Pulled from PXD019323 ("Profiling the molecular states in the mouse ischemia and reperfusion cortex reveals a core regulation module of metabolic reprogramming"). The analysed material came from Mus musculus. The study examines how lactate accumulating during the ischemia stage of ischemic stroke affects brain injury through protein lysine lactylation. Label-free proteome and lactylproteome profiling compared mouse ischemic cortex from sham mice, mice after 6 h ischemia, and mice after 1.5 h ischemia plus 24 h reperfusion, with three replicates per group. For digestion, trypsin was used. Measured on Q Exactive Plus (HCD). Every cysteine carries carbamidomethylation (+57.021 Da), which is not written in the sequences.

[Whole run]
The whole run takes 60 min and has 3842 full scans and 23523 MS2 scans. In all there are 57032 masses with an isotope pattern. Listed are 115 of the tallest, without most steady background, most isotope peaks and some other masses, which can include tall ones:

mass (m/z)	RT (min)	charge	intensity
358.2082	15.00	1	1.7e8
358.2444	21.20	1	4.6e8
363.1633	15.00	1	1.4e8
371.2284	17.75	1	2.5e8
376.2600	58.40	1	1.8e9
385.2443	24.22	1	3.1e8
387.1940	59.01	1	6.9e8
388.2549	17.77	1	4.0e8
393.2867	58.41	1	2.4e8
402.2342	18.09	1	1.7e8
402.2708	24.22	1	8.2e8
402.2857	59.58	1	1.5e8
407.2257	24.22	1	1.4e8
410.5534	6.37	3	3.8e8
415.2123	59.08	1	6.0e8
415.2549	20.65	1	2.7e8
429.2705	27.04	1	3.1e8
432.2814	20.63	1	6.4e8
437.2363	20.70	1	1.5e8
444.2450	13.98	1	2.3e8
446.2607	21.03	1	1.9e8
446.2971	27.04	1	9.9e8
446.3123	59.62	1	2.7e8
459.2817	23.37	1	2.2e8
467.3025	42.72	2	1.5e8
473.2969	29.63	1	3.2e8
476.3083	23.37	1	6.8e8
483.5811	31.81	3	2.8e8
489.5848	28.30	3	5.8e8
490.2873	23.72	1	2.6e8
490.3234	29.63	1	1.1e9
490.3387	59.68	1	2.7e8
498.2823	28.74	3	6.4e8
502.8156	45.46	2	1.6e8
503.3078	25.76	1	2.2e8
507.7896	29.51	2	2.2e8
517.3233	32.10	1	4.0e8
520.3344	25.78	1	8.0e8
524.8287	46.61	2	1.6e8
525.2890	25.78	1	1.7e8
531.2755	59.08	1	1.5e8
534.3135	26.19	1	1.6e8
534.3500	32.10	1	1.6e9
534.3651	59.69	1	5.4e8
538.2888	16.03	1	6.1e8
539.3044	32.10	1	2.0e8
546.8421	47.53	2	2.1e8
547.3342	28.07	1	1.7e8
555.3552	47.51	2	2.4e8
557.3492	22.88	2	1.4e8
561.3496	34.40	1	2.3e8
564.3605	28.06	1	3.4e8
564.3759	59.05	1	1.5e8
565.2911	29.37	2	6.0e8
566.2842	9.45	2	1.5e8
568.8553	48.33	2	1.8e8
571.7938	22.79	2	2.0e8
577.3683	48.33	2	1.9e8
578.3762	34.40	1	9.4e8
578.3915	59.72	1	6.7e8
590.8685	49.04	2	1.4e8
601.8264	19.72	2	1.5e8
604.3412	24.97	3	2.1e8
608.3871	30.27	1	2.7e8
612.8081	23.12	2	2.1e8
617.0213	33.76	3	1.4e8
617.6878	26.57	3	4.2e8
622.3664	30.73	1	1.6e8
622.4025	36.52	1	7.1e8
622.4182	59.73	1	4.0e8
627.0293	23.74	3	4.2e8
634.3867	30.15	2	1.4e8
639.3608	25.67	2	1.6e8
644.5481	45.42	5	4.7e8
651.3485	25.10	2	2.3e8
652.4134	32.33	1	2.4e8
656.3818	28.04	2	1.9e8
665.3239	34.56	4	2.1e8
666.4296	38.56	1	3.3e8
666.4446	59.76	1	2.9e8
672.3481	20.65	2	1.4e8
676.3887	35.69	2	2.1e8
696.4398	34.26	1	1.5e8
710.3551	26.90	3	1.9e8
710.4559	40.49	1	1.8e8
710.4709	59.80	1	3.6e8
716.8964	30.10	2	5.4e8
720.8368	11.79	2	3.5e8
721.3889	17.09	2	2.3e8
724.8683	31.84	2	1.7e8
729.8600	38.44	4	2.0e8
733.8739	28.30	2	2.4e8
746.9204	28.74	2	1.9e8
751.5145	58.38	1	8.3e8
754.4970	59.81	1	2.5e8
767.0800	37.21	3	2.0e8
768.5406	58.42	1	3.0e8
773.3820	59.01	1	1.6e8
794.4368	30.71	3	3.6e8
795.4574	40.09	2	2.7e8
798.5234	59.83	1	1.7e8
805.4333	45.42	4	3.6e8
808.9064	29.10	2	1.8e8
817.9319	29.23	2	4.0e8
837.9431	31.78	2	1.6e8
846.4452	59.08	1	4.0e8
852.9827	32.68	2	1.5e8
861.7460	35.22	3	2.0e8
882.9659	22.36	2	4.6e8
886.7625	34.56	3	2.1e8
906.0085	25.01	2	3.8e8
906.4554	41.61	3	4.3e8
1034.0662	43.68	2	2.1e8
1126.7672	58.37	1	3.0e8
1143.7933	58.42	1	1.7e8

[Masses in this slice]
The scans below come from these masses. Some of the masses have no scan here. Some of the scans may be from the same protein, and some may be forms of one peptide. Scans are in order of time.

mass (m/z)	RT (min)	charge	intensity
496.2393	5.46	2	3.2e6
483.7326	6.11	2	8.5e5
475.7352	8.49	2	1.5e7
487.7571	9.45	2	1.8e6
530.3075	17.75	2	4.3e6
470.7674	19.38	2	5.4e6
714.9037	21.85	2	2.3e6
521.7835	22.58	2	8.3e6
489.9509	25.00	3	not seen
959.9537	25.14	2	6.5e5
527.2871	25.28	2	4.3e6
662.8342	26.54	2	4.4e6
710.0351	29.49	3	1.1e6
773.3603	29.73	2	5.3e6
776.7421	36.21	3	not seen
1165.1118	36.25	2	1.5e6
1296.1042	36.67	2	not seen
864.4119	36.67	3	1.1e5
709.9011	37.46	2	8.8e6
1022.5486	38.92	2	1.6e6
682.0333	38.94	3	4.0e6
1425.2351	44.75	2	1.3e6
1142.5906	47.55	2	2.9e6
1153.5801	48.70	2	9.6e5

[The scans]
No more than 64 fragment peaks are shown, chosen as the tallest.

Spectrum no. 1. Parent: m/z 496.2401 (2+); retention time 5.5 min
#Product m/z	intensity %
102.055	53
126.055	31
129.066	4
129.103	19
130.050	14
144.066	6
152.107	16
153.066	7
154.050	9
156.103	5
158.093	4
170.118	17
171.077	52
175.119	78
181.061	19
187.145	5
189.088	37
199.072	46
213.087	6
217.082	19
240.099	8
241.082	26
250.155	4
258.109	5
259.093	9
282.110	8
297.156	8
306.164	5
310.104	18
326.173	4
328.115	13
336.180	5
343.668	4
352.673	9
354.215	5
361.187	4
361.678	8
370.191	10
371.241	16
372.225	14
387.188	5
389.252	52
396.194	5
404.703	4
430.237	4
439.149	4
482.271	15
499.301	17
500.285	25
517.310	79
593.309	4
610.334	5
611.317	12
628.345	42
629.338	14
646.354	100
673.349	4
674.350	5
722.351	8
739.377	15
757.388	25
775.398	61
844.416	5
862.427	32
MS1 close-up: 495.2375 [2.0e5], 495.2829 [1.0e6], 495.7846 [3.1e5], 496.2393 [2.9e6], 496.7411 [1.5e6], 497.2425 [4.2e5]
Assignment: ESEEQK(+86.04)R
ID confidence: 0.90
Assignments:
- 175.12: y1
- 389.25: y2
- 517.31: y3
- 646.35: y4
- 775.40: y5
- 862.43: y6
- 217.08: b2
- 158.09: y1-NH3
- 371.24: y2-H2O
- 372.23: y2-NH3
- 499.30: y3-H2O
- 500.29: y3-NH3
- 628.35: y4-H2O
- 757.39: y5-H2O
- 844.42: y6-H2O
- 199.07: b2-H2O
- 328.12: b3-H2O
- 102.06: a1
- 189.09: a2
- 240.10: internal EQ-H2O
- 241.08: internal EE-H2O
- 258.11: internal EQ
- 259.09: internal EE

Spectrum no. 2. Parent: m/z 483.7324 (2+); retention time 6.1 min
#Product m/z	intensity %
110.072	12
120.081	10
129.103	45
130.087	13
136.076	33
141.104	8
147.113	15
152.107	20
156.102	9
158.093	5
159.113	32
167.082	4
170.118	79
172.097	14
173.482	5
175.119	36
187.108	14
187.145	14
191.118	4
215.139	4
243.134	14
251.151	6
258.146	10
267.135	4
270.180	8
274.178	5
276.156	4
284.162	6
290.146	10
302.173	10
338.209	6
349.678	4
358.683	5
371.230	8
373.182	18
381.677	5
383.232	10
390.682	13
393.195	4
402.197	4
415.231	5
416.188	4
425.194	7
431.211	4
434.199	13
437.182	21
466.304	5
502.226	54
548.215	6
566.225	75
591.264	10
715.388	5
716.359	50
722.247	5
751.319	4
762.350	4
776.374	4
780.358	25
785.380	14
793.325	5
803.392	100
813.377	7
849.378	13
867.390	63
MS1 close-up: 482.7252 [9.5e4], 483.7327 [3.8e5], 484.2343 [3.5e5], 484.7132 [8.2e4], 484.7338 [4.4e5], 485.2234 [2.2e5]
Assignment: VSK(+86.04)EM(+15.99)DR
ID confidence: 0.90
Assignments:
- 175.12: y1
- 290.15: y2
- 437.18: y3
- 566.23: y4
- 780.36: y5
- 390.68: y5^2
- 867.39: y6
- 434.20: y6^2
- 187.11: b2
- 158.09: y1-NH3
- 373.18: y3-CH4SO
- 502.23: y4-CH4SO
- 548.22: y4-H2O
- 716.36: y5-CH4SO
- 762.35: y5-H2O
- 358.68: y5-CH4SO^2
- 381.68: y5-H2O^2
- 803.39: y6-CH4SO
- 849.38: y6-H2O
- 402.20: y6-CH4SO^2
- 425.19: y6-H2O^2
- 383.23: b3-H2O
- 159.11: a2
- 431.21: internal SK(+86.04)E

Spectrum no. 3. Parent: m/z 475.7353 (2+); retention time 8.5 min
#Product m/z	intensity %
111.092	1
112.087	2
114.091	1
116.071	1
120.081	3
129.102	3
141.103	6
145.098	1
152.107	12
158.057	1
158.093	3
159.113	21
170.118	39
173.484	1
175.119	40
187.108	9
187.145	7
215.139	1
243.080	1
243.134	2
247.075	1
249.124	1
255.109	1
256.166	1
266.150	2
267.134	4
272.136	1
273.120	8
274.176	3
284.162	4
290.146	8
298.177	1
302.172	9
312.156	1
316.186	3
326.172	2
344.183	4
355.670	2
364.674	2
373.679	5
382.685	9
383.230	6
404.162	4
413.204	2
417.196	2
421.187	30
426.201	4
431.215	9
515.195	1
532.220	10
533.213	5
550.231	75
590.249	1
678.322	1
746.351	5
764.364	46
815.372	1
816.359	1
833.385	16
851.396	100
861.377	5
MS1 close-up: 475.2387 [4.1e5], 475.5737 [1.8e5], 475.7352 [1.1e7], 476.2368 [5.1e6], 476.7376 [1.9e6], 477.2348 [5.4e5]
Compared with scan 2, this peptide measures about 15.99 Da lighter. Shared peaks include that scan's b2, y1 and y2. Moved by the same mass, divided by the ion's charge: that scan's y3 to 421.19, y4 to 550.23, y5 to 764.36, y5^2 to 382.69, y6 to 851.40.
Assignment: VSK(+86.04)EMDR
ID confidence: 0.90
Assignments:
- 175.12: y1
- 290.15: y2
- 421.19: y3
- 550.23: y4
- 764.36: y5
- 382.69: y5^2
- 851.40: y6
- 426.20: y6^2
- 187.11: b2
- 158.09: y1-NH3
- 272.14: y2-H2O
- 273.12: y2-NH3
- 404.16: y3-NH3
- 532.22: y4-H2O
- 746.35: y5-H2O
- 373.68: y5-H2O^2
- 833.39: y6-H2O
- 417.20: y6-H2O^2
- 383.23: b3-H2O
- 159.11: a2
- 247.08: internal MD
- 274.18: internal SK(+86.04)-CO
- 284.16: internal SK(+86.04)-H2O
- 302.17: internal SK(+86.04)
- 316.19: internal K(+86.04)E-CO
- 326.17: internal K(+86.04)E-H2O
- 344.18: internal K(+86.04)E
- 413.20: internal SK(+86.04)E-H2O
- 431.22: internal SK(+86.04)E
- 590.25: internal K(+86.04)EMD
- 112.09: immonium R-NH3

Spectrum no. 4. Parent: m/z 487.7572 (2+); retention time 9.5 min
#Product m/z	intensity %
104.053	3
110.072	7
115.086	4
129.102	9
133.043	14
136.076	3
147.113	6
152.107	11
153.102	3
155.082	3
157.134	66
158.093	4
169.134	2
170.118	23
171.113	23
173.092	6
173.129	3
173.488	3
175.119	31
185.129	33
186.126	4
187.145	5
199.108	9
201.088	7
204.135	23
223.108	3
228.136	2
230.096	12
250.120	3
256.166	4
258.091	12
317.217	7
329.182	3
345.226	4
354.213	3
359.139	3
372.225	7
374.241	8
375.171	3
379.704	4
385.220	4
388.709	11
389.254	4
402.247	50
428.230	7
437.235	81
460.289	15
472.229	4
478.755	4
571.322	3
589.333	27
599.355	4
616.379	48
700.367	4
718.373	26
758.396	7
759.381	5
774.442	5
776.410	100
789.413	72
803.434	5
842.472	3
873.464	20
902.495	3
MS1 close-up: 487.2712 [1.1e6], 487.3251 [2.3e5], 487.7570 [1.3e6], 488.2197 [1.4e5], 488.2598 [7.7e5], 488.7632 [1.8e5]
Assignment: TPCK(+86.04)GGIR
ID confidence: 0.90
Assignments:
- 175.12: y1
- 345.23: y3
- 402.25: y4
- 616.38: y5
- 776.41: y6
- 388.71: y6^2
- 873.46: y7
- 437.24: y7^2
- 199.11: b2
- 359.14: b3
- 158.09: y1-NH3
- 385.22: y4-NH3
- 599.36: y5-NH3
- 759.38: y6-NH3
- 171.11: a2
- 478.76: precursor-H2O^2
- 228.14: internal GGI
- 230.10: internal PC-CO
- 258.09: internal PC
- 329.18: internal K(+86.04)GG
- 375.17: internal CK(+86.04)
- 133.04: immonium C(cam)

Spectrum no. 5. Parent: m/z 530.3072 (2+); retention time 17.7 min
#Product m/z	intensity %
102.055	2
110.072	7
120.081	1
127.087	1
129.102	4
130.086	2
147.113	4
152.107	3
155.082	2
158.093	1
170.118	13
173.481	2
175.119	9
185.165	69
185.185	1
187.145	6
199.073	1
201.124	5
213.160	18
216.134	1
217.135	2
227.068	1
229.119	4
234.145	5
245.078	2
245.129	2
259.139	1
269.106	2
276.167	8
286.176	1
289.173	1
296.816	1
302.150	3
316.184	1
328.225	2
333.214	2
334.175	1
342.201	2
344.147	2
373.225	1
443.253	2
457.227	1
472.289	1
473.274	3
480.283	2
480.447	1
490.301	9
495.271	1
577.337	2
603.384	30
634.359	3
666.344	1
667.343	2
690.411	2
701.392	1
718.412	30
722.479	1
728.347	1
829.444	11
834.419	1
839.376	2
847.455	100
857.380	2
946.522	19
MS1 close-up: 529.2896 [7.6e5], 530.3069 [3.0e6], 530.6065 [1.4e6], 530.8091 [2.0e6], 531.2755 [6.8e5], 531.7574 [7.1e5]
Assignment: LVEDLK(+86.04)TR
ID confidence: 0.90
Assignments:
- 175.12: y1
- 276.17: y2
- 490.30: y3
- 603.38: y4
- 718.41: y5
- 847.46: y6
- 946.52: y7
- 213.16: b2
- 342.20: b3
- 457.23: b4
- 443.25: b7^2
- 158.09: y1-NH3
- 259.14: y2-NH3
- 472.29: y3-H2O
- 473.27: y3-NH3
- 701.39: y5-NH3
- 829.44: y6-H2O
- 185.17: a2
- 201.12: internal VE-CO
- 227.07: internal ED-H2O
- 229.12: internal VE
- 245.08: internal ED
- 328.23: internal LK(+86.04)
- 344.15: internal VED
- 102.06: immonium E

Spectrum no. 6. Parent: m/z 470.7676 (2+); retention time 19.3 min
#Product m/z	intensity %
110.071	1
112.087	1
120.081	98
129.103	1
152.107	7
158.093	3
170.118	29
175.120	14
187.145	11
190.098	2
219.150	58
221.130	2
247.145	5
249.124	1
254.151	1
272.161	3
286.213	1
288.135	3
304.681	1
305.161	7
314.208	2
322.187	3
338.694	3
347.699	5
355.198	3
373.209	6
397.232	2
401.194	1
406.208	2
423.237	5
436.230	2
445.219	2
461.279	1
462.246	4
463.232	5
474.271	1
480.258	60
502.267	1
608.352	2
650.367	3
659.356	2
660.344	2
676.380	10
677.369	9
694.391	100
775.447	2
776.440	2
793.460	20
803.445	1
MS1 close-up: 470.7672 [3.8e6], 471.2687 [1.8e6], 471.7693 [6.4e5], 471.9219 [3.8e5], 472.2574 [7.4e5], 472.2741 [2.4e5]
Assignment: FVK(+86.04)GTFR
ID confidence: 0.90
Assignments:
- 175.12: y1
- 322.19: y2
- 423.24: y3
- 480.26: y4
- 694.39: y5
- 347.70: y5^2
- 793.46: y6
- 397.23: y6^2
- 247.15: b2
- 461.28: b3
- 158.09: y1-NH3
- 305.16: y2-NH3
- 406.21: y3-NH3
- 462.25: y4-H2O
- 463.23: y4-NH3
- 676.38: y5-H2O
- 677.37: y5-NH3
- 338.69: y5-H2O^2
- 775.45: y6-H2O
- 776.44: y6-NH3
- 219.15: a2
- 221.13: internal TF-CO
- 249.12: internal TF
- 272.16: internal K(+86.04)G
- 286.21: internal VK(+86.04)-CO
- 314.21: internal VK(+86.04)
- 355.20: internal K(+86.04)GT-H2O
- 373.21: internal K(+86.04)GT
- 112.09: immonium R-NH3
- 120.08: immonium F

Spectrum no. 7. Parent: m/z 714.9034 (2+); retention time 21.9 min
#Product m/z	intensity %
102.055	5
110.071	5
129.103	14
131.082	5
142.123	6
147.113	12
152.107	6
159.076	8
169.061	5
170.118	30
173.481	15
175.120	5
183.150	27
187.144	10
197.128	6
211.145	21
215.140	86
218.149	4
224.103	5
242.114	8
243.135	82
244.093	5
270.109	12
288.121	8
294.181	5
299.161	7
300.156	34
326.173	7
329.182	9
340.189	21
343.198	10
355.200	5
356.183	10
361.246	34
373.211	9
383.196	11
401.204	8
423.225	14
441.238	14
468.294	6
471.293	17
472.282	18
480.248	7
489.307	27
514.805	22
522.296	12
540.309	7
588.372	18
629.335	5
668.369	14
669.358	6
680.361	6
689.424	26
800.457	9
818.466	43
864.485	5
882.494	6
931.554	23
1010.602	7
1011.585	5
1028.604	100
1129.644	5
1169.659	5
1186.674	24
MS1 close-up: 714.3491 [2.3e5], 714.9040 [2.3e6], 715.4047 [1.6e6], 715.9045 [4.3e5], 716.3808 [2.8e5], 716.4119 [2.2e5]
Assignment: IEGTPLETVQK(+86.04)K
ID confidence: 0.90
Assignments:
- 147.11: y1
- 361.25: y2
- 489.31: y3
- 588.37: y4
- 689.42: y5
- 818.47: y6
- 931.55: y7
- 1028.60: y8
- 514.81: y8^2
- 1129.64: y9
- 1186.67: y10
- 243.14: b2
- 300.16: b3
- 401.20: b4
- 129.10: y1-H2O
- 471.29: y3-H2O
- 472.28: y3-NH3
- 800.46: y6-H2O
- 1010.60: y8-H2O
- 1011.59: y8-NH3
- 1169.66: y10-NH3
- 383.20: b4-H2O
- 480.25: b5-H2O
- 215.14: a2
- 373.21: a4
- 131.08: internal GT-CO
- 159.08: internal GT
- 183.15: internal PL-CO
- 211.15: internal PL
- 270.11: internal EGT-H2O
- 288.12: internal EGT
- 329.18: internal TVQ
- 340.19: internal PLE
- 343.20: internal QK(+86.04)
- 441.24: internal TPLE
- 540.31: internal PLETV
- 668.37: internal PLETVQ
- 102.06: immonium E

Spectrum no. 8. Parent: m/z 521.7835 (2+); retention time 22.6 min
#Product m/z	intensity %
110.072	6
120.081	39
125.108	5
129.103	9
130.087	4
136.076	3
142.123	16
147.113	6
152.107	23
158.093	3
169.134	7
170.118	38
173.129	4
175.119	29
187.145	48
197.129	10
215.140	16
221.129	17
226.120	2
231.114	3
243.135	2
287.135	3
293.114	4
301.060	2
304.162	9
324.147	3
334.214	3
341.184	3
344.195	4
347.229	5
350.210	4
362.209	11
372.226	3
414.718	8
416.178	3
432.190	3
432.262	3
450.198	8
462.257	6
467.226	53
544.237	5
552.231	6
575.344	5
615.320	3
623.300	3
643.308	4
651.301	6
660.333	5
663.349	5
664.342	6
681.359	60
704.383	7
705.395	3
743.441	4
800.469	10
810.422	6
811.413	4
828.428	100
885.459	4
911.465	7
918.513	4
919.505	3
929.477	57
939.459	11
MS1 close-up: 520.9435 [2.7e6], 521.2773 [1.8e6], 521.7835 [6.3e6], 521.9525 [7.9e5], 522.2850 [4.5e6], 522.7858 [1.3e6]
Assignment: LTFK(+86.04)YER
ID confidence: 0.90
Assignments:
- 175.12: y1
- 304.16: y2
- 467.23: y3
- 681.36: y4
- 341.18: y4^2
- 828.43: y5
- 414.72: y5^2
- 929.48: y6
- 215.14: b2
- 362.21: b3
- 158.09: y1-NH3
- 287.14: y2-NH3
- 450.20: y3-NH3
- 663.35: y4-H2O
- 810.42: y5-H2O
- 911.47: y6-H2O
- 197.13: b2-H2O
- 344.20: b3-H2O
- 187.15: a2
- 334.21: a3
- 293.11: internal YE
- 120.08: immonium F
- 136.08: immonium Y

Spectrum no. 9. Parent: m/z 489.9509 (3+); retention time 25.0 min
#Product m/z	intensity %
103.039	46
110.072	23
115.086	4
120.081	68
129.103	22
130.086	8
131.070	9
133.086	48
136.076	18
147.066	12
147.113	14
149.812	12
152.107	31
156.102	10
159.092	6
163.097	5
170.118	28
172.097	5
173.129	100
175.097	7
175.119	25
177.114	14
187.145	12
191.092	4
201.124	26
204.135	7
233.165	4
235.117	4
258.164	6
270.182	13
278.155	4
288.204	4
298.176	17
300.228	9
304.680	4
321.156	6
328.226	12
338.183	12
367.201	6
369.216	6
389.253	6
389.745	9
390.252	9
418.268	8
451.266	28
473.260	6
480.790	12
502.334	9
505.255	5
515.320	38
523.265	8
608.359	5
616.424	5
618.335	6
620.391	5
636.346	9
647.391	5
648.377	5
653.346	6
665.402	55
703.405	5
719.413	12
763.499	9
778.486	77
Assignment: LQHGSILGFPK(+72.02)AK
ID confidence: 0.75
Assignments:
- 147.11: y1
- 418.27: y3
- 515.32: y4
- 258.16: y4^2
- 719.41: y6
- 523.27: b5
- 636.35: b6
- 129.10: y1-H2O
- 130.09: y1-NH3
- 201.12: y2-NH3
- 505.26: b5-H2O
- 618.34: b6-H2O
- 369.22: internal PK(+72.02)A
- 110.07: immonium H
- 120.08: immonium F

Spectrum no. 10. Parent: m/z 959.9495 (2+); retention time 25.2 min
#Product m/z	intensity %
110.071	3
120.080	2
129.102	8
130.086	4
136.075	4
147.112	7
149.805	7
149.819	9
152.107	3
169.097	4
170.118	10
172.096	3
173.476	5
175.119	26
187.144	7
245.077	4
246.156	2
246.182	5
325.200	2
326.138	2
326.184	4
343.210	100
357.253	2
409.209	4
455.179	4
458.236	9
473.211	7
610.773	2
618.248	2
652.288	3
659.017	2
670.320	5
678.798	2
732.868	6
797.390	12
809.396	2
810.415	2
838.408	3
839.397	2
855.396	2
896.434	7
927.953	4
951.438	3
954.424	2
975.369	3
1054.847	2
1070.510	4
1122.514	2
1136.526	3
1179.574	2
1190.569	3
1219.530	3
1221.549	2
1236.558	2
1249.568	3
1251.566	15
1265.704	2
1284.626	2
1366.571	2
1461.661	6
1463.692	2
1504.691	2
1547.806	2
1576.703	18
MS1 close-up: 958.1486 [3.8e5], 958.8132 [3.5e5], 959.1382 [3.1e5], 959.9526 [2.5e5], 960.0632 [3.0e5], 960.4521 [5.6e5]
Assignment: unknown

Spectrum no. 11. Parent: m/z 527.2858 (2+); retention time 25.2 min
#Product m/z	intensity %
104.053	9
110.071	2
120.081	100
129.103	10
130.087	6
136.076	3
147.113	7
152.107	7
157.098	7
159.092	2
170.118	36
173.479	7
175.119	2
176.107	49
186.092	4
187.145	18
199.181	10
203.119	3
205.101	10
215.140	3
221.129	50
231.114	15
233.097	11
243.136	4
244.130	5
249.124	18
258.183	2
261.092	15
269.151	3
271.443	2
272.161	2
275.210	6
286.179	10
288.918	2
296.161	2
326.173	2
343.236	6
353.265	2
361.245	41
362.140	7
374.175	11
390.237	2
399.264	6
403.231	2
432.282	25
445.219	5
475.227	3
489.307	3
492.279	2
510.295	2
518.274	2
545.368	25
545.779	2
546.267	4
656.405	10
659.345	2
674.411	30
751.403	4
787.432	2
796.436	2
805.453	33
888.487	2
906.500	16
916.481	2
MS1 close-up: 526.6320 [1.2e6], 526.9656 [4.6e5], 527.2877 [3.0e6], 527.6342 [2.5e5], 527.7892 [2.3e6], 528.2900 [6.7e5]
Assignment: FTMELAK(+86.04)K
ID confidence: 0.90
Assignments:
- 147.11: y1
- 361.25: y2
- 432.28: y3
- 545.37: y4
- 674.41: y5
- 805.45: y6
- 403.23: y6^2
- 906.50: y7
- 249.12: b2
- 129.10: y1-H2O
- 130.09: y1-NH3
- 343.24: y2-H2O
- 656.41: y5-H2O
- 888.49: y7-H2O
- 231.11: b2-H2O
- 221.13: a2
- 205.10: internal TM-CO
- 215.14: internal EL-CO
- 233.10: internal TM
- 243.14: internal EL
- 258.18: internal AK(+86.04)-CO
- 261.09: internal ME
- 286.18: internal AK(+86.04)
- 362.14: internal TME
- 374.18: internal MEL
- 399.26: internal LAK(+86.04)
- 475.23: internal TMEL
- 104.05: immonium M
- 120.08: immonium F

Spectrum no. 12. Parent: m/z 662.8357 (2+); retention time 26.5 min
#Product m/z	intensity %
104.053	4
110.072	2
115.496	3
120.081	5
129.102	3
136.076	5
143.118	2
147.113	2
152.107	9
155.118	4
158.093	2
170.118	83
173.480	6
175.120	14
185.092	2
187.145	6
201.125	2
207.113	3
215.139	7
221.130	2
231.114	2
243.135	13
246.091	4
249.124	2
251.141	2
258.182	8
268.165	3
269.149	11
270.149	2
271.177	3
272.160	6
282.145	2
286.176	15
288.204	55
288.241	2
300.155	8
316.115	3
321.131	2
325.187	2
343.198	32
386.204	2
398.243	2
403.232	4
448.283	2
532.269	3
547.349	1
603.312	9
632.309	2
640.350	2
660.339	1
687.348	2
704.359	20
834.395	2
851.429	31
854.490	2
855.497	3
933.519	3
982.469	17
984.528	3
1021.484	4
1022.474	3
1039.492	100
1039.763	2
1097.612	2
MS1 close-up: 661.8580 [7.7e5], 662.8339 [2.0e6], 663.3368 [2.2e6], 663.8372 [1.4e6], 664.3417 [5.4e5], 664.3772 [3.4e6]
Assignment: AK(+86.04)GMFTAEDLR
ID confidence: 0.90
Assignments:
- 175.12: y1
- 288.20: y2
- 403.23: y3
- 532.27: y4
- 603.31: y5
- 704.36: y6
- 851.43: y7
- 982.47: y8
- 1039.49: y9
- 286.18: b2
- 343.20: b3
- 158.09: y1-NH3
- 271.18: y2-NH3
- 386.20: y3-NH3
- 834.40: y7-NH3
- 1021.48: y9-H2O
- 268.17: b2-H2O
- 269.15: b2-NH3
- 325.19: b3-H2O
- 258.18: a2
- 221.13: internal FT-CO
- 231.11: internal FT-H2O
- 249.12: internal FT
- 272.16: internal K(+86.04)G
- 316.12: internal AED
- 104.05: immonium M
- 120.08: immonium F

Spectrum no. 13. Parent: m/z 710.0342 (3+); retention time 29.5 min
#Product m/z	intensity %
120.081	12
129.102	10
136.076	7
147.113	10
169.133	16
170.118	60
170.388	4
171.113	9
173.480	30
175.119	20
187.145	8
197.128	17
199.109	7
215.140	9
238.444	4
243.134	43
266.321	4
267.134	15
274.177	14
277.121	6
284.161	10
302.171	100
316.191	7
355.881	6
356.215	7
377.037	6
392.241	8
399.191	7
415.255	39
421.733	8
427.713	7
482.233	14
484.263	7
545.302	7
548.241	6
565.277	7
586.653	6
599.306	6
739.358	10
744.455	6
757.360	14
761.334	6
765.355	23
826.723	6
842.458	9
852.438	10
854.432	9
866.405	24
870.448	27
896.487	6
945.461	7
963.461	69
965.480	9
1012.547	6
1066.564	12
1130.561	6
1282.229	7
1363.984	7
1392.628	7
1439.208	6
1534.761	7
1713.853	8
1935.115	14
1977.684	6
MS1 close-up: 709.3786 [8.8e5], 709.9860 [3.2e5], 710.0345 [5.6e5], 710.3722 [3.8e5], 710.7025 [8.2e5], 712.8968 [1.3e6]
Assignment: FGK(+72.02)HGGTIPVVPTAEFQDR
ID confidence: 0.70
Assignments:
- 175.12: y1
- 565.28: y4
- 765.36: y6
- 866.41: y7
- 963.46: y8
- 482.23: y8^2
- 757.36: b7
- 870.45: b8
- 484.26: b9^2
- 1066.56: b10
- 548.24: y4-NH3
- 739.36: b7-H2O
- 852.44: b8-H2O
- 842.46: a8
- 399.19: internal PTAE
- 120.08: immonium F

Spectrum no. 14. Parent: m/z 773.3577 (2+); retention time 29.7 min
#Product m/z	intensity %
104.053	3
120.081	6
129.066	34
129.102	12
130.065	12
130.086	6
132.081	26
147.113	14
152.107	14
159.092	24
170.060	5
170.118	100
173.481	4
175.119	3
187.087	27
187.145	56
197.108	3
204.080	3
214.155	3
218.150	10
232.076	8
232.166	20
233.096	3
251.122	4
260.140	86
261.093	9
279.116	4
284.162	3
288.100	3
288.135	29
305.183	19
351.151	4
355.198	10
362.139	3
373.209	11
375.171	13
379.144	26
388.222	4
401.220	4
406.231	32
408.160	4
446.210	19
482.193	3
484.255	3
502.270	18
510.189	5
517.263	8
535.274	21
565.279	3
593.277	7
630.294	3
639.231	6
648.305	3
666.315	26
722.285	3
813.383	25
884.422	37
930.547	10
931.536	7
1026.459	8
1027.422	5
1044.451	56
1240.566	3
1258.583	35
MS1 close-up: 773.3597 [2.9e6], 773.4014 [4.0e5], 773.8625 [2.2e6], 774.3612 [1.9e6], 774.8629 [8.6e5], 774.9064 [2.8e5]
Assignment: TWK(+86.04)CAFMETSAK
ID confidence: 0.90
Assignments:
- 147.11: y1
- 218.15: y2
- 305.18: y3
- 406.23: y4
- 535.27: y5
- 666.32: y6
- 813.38: y7
- 884.42: y8
- 1044.45: y9
- 1258.58: y10
- 288.14: b2
- 502.27: b3
- 129.10: y1-H2O
- 130.09: y1-NH3
- 388.22: y4-H2O
- 517.26: y5-H2O
- 648.31: y6-H2O
- 1027.42: y9-NH3
- 1240.57: y10-H2O
- 484.26: b3-H2O
- 260.14: a2
- 204.08: internal CA-CO
- 232.08: internal CA
- 233.10: internal ME-CO
- 251.12: internal FM-CO
- 261.09: internal ME
- 279.12: internal FM
- 362.14: internal MET
- 375.17: internal K(+86.04)C
- 379.14: internal CAF
- 401.22: internal WK(+86.04)
- 408.16: internal FME
- 446.21: internal K(+86.04)CA
- 510.19: internal CAFM
- 593.28: internal K(+86.04)CAF
- 104.05: immonium M
- 120.08: immonium F
- 159.09: immonium W

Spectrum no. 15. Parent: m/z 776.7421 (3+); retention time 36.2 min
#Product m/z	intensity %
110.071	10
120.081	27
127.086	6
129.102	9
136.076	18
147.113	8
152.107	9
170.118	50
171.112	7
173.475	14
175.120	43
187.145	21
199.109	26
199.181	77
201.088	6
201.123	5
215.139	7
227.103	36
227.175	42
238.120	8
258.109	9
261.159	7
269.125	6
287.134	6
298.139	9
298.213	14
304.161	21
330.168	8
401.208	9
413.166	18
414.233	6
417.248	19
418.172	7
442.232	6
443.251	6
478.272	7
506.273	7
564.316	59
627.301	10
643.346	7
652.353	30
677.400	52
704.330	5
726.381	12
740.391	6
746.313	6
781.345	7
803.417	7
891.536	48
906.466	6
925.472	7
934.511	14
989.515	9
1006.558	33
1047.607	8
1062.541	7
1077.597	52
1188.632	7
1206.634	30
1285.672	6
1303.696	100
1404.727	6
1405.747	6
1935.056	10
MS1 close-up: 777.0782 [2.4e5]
Assignment: IIAEGANGPTTPEADK(+86.04)IFLER
ID confidence: 0.90
Assignments:
- 175.12: y1
- 304.16: y2
- 417.25: y3
- 564.32: y4
- 677.40: y5
- 891.54: y6
- 1006.56: y7
- 1077.60: y8
- 1206.63: y9
- 1303.70: y10
- 652.35: y10^2
- 1404.73: y11
- 227.18: b2
- 298.21: b3
- 726.38: b8
- 287.13: y2-NH3
- 1188.63: y9-H2O
- 1285.67: y10-H2O
- 643.35: y10-H2O^2
- 906.47: b10-H2O
- 199.18: a2
- 171.11: internal PT-CO
- 199.11: internal PT
- 201.09: internal AE
- 227.10: internal PE
- 258.11: internal AEG
- 261.16: internal IF
- 269.13: internal NGP
- 298.14: internal PEA
- 330.17: internal DK(+86.04)
- 413.17: internal PEAD
- 443.25: internal DK(+86.04)I
- 627.30: internal PEADK(+86.04)
- 120.08: immonium F

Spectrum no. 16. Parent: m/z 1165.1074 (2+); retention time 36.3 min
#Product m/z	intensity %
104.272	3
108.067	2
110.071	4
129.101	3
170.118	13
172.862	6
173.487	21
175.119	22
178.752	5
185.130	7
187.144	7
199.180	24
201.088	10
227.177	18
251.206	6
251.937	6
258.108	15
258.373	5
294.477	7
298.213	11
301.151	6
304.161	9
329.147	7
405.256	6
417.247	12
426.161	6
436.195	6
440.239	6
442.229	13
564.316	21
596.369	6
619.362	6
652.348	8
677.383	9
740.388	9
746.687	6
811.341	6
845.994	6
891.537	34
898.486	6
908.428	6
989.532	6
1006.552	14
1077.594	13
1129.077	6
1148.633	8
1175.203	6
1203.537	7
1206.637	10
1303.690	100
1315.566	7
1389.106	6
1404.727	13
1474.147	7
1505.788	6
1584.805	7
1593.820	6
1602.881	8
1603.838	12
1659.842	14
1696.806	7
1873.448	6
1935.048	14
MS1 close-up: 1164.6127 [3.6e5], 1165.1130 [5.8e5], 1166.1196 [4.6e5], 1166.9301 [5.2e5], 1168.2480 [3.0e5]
Relative to scan 15, this peptide measures about 1.00 Da heavier. Recurring here: scan 15's y4, y6, y7, y8, y9, y10, y10^2 and y11.
Assignment: IIAEGAN(+0.98)GPTTPEADK(+86.04)IFLER
ID confidence: 0.80
Runners-up: IIAEGANGPTTPEADK(+86.04)IFLER with an M+1 precursor (0.05)
The 1 Da shift has two readings: isotope or deamidation.
Assignments, taking the likeliest candidate:
- 175.12: y1
- 304.16: y2
- 417.25: y3
- 564.32: y4
- 891.54: y6
- 1006.55: y7
- 1077.59: y8
- 1206.64: y9
- 1303.69: y10
- 652.35: y10^2
- 1404.73: y11
- 1505.79: y12
- 1659.84: y14
- 227.18: b2
- 298.21: b3
- 989.53: y7-NH3
- 908.43: b10-NH3
- 199.18: a2
- 185.13: internal IA
- 201.09: internal AE
- 258.11: internal AEG
- 329.15: internal AEGA
- 740.39: internal PEADK(+86.04)I

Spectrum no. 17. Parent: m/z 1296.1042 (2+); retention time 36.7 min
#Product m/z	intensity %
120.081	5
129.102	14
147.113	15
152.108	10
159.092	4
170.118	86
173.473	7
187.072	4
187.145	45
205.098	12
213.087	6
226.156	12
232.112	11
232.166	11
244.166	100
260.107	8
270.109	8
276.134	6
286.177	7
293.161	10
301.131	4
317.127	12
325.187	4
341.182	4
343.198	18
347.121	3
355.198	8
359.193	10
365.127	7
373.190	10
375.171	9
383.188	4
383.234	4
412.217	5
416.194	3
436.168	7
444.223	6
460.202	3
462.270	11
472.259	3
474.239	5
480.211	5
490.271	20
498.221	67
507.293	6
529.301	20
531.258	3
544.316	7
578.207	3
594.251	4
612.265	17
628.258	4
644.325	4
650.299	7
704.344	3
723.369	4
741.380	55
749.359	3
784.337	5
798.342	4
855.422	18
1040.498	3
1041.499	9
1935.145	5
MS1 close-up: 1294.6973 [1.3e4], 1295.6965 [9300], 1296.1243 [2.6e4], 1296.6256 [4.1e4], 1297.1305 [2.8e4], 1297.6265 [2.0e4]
Assignment: FGAK(+86.04)CVGVGESDGSIWNPDGIDPK
ID confidence: 0.90
Assignments:
- 147.11: y1
- 244.17: y2
- 359.19: y3
- 529.30: y5
- 644.33: y6
- 741.38: y7
- 855.42: y8
- 1041.50: y9
- 205.10: b2
- 276.13: b3
- 490.27: b4
- 650.30: b5
- 749.36: b6
- 129.10: y1-H2O
- 226.16: y2-H2O
- 341.18: y3-H2O
- 723.37: y7-H2O
- 472.26: b4-H2O
- 462.27: a4
- 270.11: internal PDG
- 317.13: internal CVG
- 343.20: internal GAK(+86.04)
- 347.12: internal SDGS
- 416.19: internal CVGV
- 444.22: internal GSIW
- 474.24: internal K(+86.04)CV
- 498.22: internal PDGID
- 531.26: internal K(+86.04)CVG
- 120.08: immonium F
- 159.09: immonium W

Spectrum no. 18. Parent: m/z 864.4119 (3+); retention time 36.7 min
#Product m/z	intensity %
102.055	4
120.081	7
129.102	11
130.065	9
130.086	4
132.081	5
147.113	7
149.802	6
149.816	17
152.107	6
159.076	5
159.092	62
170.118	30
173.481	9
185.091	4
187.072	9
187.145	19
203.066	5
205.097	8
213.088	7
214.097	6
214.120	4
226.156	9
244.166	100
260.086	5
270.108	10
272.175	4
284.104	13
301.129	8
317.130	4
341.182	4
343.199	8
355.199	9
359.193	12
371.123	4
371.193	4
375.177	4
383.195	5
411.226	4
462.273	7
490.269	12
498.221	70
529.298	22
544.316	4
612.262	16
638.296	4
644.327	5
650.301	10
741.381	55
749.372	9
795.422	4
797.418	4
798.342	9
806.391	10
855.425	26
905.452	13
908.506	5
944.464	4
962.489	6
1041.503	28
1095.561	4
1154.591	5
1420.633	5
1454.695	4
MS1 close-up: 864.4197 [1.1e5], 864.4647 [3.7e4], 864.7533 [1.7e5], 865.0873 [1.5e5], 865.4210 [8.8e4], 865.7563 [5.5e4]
The same neutral mass as scan 17, in a different charge state and at about the same time. Shared peaks include scan 17's y1, y2, y3, y5, y6, y7, y8 and y9.
Assignment: FGAK(+86.04)CVGVGESDGSIWNPDGIDPK
ID confidence: 0.90
Assignments:
- 147.11: y1
- 244.17: y2
- 359.19: y3
- 529.30: y5
- 644.33: y6
- 741.38: y7
- 371.19: y7^2
- 855.43: y8
- 1041.50: y9
- 1154.59: y10
- 205.10: b2
- 490.27: b4
- 650.30: b5
- 749.37: b6
- 806.39: b7
- 905.45: b8
- 962.49: b9
- 129.10: y1-H2O
- 130.09: y1-NH3
- 226.16: y2-H2O
- 341.18: y3-H2O
- 944.46: b9-H2O
- 638.30: b12-H2O^2
- 1420.63: b14-NH3
- 462.27: a4
- 159.08: internal GE-CO
- 185.09: internal PD-CO
- 187.07: internal GE
- 203.07: internal SD
- 213.09: internal PD
- 214.12: internal GVG
- 260.09: internal SDG
- 270.11: internal PDG
- 301.13: internal WN
- 317.13: internal CVG
- 343.20: internal GAK(+86.04)
- 383.20: internal PDGI
- 498.22: internal PDGID
- 102.06: immonium E
- 120.08: immonium F
- 159.09: immonium W

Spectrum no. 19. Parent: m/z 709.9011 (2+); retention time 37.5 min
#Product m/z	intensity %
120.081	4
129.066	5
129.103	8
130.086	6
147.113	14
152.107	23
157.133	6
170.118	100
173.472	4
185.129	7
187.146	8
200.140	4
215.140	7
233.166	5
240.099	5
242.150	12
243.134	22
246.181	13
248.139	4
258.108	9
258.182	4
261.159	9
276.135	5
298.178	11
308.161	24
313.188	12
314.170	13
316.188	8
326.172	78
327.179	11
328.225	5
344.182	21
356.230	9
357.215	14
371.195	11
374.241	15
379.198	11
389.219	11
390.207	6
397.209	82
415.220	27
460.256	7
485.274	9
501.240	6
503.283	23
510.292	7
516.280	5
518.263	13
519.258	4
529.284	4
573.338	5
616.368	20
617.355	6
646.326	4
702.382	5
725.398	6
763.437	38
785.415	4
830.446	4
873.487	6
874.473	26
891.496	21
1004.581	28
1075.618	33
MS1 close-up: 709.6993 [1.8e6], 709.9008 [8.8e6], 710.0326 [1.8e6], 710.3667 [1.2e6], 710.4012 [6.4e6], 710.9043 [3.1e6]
Assignment: EK(+86.04)ALQFLEQVK
ID confidence: 0.90
Assignments:
- 147.11: y1
- 246.18: y2
- 374.24: y3
- 503.28: y4
- 616.37: y5
- 763.44: y6
- 891.50: y7
- 1004.58: y8
- 1075.62: y9
- 344.18: b2
- 415.22: b3
- 129.10: y1-H2O
- 130.09: y1-NH3
- 356.23: y3-H2O
- 357.22: y3-NH3
- 485.27: y4-H2O
- 873.49: y7-H2O
- 874.47: y7-NH3
- 326.17: b2-H2O
- 397.21: b3-H2O
- 510.29: b4-H2O
- 785.42: b6-H2O
- 316.19: a2
- 157.13: internal AL-CO
- 185.13: internal AL
- 215.14: internal LE-CO
- 233.17: internal FL-CO
- 240.10: internal EQ-H2O
- 242.15: internal LQ
- 243.13: internal LE
- 248.14: internal QF-CO
- 258.11: internal EQ
- 261.16: internal FL
- 276.14: internal QF
- 313.19: internal ALQ
- 371.20: internal LEQ
- 389.22: internal LQF
- 460.26: internal ALQF
- 518.26: internal QFLE
- 120.08: immonium F

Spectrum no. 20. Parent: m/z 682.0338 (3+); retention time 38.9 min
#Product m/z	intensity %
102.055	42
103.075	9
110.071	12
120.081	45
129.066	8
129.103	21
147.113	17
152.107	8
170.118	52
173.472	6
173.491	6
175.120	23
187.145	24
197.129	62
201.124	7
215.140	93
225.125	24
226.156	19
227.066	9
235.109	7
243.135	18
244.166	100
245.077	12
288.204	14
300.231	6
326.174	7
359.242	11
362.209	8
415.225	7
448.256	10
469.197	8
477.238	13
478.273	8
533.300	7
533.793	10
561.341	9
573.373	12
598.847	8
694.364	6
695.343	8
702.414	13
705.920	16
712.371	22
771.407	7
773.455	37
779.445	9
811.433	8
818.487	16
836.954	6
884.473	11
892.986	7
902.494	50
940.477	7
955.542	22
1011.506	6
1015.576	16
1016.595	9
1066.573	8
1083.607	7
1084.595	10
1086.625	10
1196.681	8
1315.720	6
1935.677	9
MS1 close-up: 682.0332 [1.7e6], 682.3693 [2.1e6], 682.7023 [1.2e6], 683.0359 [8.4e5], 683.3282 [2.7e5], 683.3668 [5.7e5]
Assignment: ELEDFK(+86.04)LQHGSILGFPK
ID confidence: 0.90
Assignments:
- 147.11: y1
- 244.17: y2
- 448.26: y4
- 561.34: y5
- 818.49: y8
- 955.54: y9
- 478.27: y9^2
- 1083.61: y10
- 1196.68: y11
- 598.85: y11^2
- 779.45: y13^2
- 836.95: y14^2
- 243.14: b2
- 129.10: y1-H2O
- 226.16: y2-H2O
- 1066.57: y10-NH3
- 533.30: y10-H2O^2
- 533.79: y10-NH3^2
- 225.13: b2-H2O
- 469.20: b4-H2O
- 940.48: b16-H2O^2
- 102.06: a1
- 215.14: a2
- 201.12: internal SI
- 227.07: internal ED-H2O
- 245.08: internal ED
- 362.21: internal FK(+86.04)
- 477.24: internal DFK(+86.04)
- 110.07: immonium H
- 120.08: immonium F

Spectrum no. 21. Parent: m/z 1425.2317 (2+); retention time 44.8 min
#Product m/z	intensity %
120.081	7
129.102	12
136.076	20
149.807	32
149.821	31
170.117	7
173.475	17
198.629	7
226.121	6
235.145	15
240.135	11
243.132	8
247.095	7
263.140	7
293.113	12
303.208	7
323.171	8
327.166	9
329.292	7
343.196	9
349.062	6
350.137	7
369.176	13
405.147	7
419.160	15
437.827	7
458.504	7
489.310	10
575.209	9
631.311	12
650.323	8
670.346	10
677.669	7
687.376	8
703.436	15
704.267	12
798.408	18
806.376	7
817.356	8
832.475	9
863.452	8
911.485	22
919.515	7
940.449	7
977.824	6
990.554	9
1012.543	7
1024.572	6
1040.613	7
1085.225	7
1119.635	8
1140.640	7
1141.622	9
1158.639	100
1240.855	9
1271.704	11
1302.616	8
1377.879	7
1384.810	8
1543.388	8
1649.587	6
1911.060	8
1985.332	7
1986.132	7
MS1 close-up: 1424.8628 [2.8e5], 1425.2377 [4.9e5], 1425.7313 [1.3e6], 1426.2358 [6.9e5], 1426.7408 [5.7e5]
Assignment: VYEGSILEADCDILIPAASEK(+86.04)QLTK
ID confidence: 0.40
Assignments:
- 489.31: y4
- 703.44: y5
- 832.48: y6
- 919.52: y7
- 990.55: y8
- 1158.64: y10
- 1384.81: y12
- 263.14: b2
- 129.10: y1-H2O
- 1140.64: y10-H2O
- 1141.62: y10-NH3
- 631.31: b6-H2O
- 235.15: a2
- 240.14: internal PAA
- 327.17: internal PAAS
- 350.14: internal YEG
- 670.35: internal PAASEK(+86.04)
- 136.08: immonium Y

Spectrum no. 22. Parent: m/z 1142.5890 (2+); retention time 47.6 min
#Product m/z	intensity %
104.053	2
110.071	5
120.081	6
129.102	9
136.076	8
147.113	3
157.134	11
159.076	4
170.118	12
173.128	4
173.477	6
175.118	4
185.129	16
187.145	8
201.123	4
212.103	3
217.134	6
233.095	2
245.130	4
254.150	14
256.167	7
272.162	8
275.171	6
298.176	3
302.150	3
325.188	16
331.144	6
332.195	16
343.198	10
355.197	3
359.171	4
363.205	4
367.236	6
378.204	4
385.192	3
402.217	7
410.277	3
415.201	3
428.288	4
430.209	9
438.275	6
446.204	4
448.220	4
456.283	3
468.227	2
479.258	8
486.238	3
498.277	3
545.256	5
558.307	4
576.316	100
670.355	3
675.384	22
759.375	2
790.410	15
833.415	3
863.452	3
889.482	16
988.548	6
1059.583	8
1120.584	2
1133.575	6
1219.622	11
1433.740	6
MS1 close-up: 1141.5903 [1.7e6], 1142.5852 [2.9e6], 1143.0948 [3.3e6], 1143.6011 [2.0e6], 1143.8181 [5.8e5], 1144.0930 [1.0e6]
Assignment: ALASLMTYK(+86.04)CAVVDVPFGGAK
ID confidence: 0.90
Assignments:
- 147.11: y1
- 275.17: y3
- 332.20: y4
- 479.26: y5
- 576.32: y6
- 675.38: y7
- 790.41: y8
- 889.48: y9
- 988.55: y10
- 1059.58: y11
- 1219.62: y12
- 1433.74: y13
- 185.13: b2
- 256.17: b3
- 343.20: b4
- 456.28: b5
- 129.10: y1-H2O
- 201.12: y2-NH3
- 325.19: b4-H2O
- 438.28: b5-H2O
- 670.36: b7-H2O
- 833.42: b8-H2O
- 157.13: a2
- 428.29: a5
- 1133.58: precursor-H2O^2
- 159.08: internal AS
- 233.10: internal MT
- 245.13: internal LM
- 254.15: internal LAS-H2O
- 272.16: internal LAS
- 302.15: internal PFG
- 331.14: internal CAV
- 359.17: internal PFGG
- 378.20: internal YK(+86.04)
- 430.21: internal CAVV
- 446.20: internal K(+86.04)CA
- 104.05: immonium M
- 120.08: immonium F
- 136.08: immonium Y

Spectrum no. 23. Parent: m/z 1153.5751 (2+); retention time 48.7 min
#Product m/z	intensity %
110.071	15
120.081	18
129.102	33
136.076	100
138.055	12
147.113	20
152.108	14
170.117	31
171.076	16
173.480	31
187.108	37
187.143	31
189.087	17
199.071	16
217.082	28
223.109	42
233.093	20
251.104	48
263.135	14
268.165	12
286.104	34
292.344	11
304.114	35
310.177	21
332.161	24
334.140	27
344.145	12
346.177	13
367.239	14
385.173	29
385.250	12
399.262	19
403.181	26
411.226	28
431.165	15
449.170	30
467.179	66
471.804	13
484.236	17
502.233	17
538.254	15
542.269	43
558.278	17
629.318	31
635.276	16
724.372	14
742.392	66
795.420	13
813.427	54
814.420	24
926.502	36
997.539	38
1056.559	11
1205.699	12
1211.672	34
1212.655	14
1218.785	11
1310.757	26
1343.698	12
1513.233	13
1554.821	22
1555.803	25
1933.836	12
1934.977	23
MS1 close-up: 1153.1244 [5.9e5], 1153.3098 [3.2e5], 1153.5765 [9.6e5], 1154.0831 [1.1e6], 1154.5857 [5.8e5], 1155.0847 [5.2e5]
Assignment: YSTDVSVDEVK(+86.04)ALASLMTYK
ID confidence: 0.90
Assignments:
- 147.11: y1
- 310.18: y2
- 411.23: y3
- 542.27: y4
- 742.39: y6
- 813.43: y7
- 926.50: y8
- 997.54: y9
- 1211.67: y10
- 1310.76: y11
- 1554.82: y13
- 251.10: b2
- 467.18: b4
- 129.10: y1-H2O
- 724.37: y6-H2O
- 795.42: y7-H2O
- 233.09: b2-H2O
- 334.14: b3-H2O
- 449.17: b4-H2O
- 635.28: b6-H2O
- 223.11: a2
- 171.08: internal ST-H2O
- 187.11: internal VS
- 189.09: internal ST
- 199.07: internal TD-H2O
- 217.08: internal TD
- 286.10: internal STD-H2O
- 304.11: internal STD
- 344.15: internal VDE
- 399.26: internal K(+86.04)AL
- 403.18: internal STDV
- 558.28: internal DEVK(+86.04)
- 136.08: immonium Y

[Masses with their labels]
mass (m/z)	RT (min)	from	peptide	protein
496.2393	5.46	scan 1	ESEEQK(+86.04)R	Glud1
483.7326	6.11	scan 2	VSK(+86.04)EM(+15.99)DR	Cct6a
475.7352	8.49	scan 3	VSK(+86.04)EMDR	Cct6a
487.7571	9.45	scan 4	TPCK(+86.04)GGIR	Glud1
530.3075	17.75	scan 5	LVEDLK(+86.04)TR	Glud1 (or a close relative)
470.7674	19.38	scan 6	FVK(+86.04)GTFR	Diras2 (or a close relative)
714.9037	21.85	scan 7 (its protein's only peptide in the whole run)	IEGTPLETVQK(+86.04)K	Ndufb3 (rests on one peptide)
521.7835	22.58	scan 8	LTFK(+86.04)YER	Glud1
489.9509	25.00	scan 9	LQHGSILGFPK(+72.02)AK (uncertain)	Glud1, if the peptide is right
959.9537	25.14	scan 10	unassigned	-
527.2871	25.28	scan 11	FTMELAK(+86.04)K	Glud1
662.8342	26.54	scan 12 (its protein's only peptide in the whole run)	AK(+86.04)GMFTAEDLR	Atp6v1f (rests on one peptide)
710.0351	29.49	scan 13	FGK(+72.02)HGGTIPVVPTAEFQDR (uncertain)	Glud1, if the peptide is right
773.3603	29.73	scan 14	TWK(+86.04)CAFMETSAK	Diras2
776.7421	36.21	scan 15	IIAEGANGPTTPEADK(+86.04)IFLER	Glud1
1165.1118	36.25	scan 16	IIAEGAN(+0.98)GPTTPEADK(+86.04)IFLER (uncertain)	Glud1
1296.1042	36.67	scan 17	FGAK(+86.04)CVGVGESDGSIWNPDGIDPK	Glud1
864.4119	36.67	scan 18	FGAK(+86.04)CVGVGESDGSIWNPDGIDPK	Glud1
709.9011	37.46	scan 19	EK(+86.04)ALQFLEQVK	Cct6a
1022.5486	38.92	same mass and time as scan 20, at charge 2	ELEDFK(+86.04)LQHGSILGFPK	Glud1
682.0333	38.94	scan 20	ELEDFK(+86.04)LQHGSILGFPK	Glud1
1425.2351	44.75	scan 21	VYEGSILEADCDILIPAASEK(+86.04)QLTK (only a guess)	Glud1, if the peptide is right
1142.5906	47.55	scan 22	ALASLMTYK(+86.04)CAVVDVPFGGAK	Glud1
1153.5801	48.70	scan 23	YSTDVSVDEVK(+86.04)ALASLMTYK	Glud1

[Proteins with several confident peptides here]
- Scans 1, 4, 5, 8, 11, 15, 16, 17, 18, 20, 22 and 23: 10 peptides of Glutamate dehydrogenase 1, mitochondrial (Glud1, P26443). These scans cover residues 85-99, 144-183, 205-212, 323-363, 400-420 and 454-460 of its 558 residues. 1 of the peptides could also come from a close relative. Scans 9, 13 and 21 may belong here too.
- Scans 2, 3 and 19: 2 peptides of T-complex protein 1 subunit zeta (Cct6a, P80317). These scans cover residues 128-145 of its 531 residues.
- Scans 6 and 14: 2 peptides of GTP-binding protein Di-Ras2 (Diras2, Q5PR73). These scans cover residues 27-33 and 142-153 of its 199 residues. 1 of the peptides could also come from a close relative.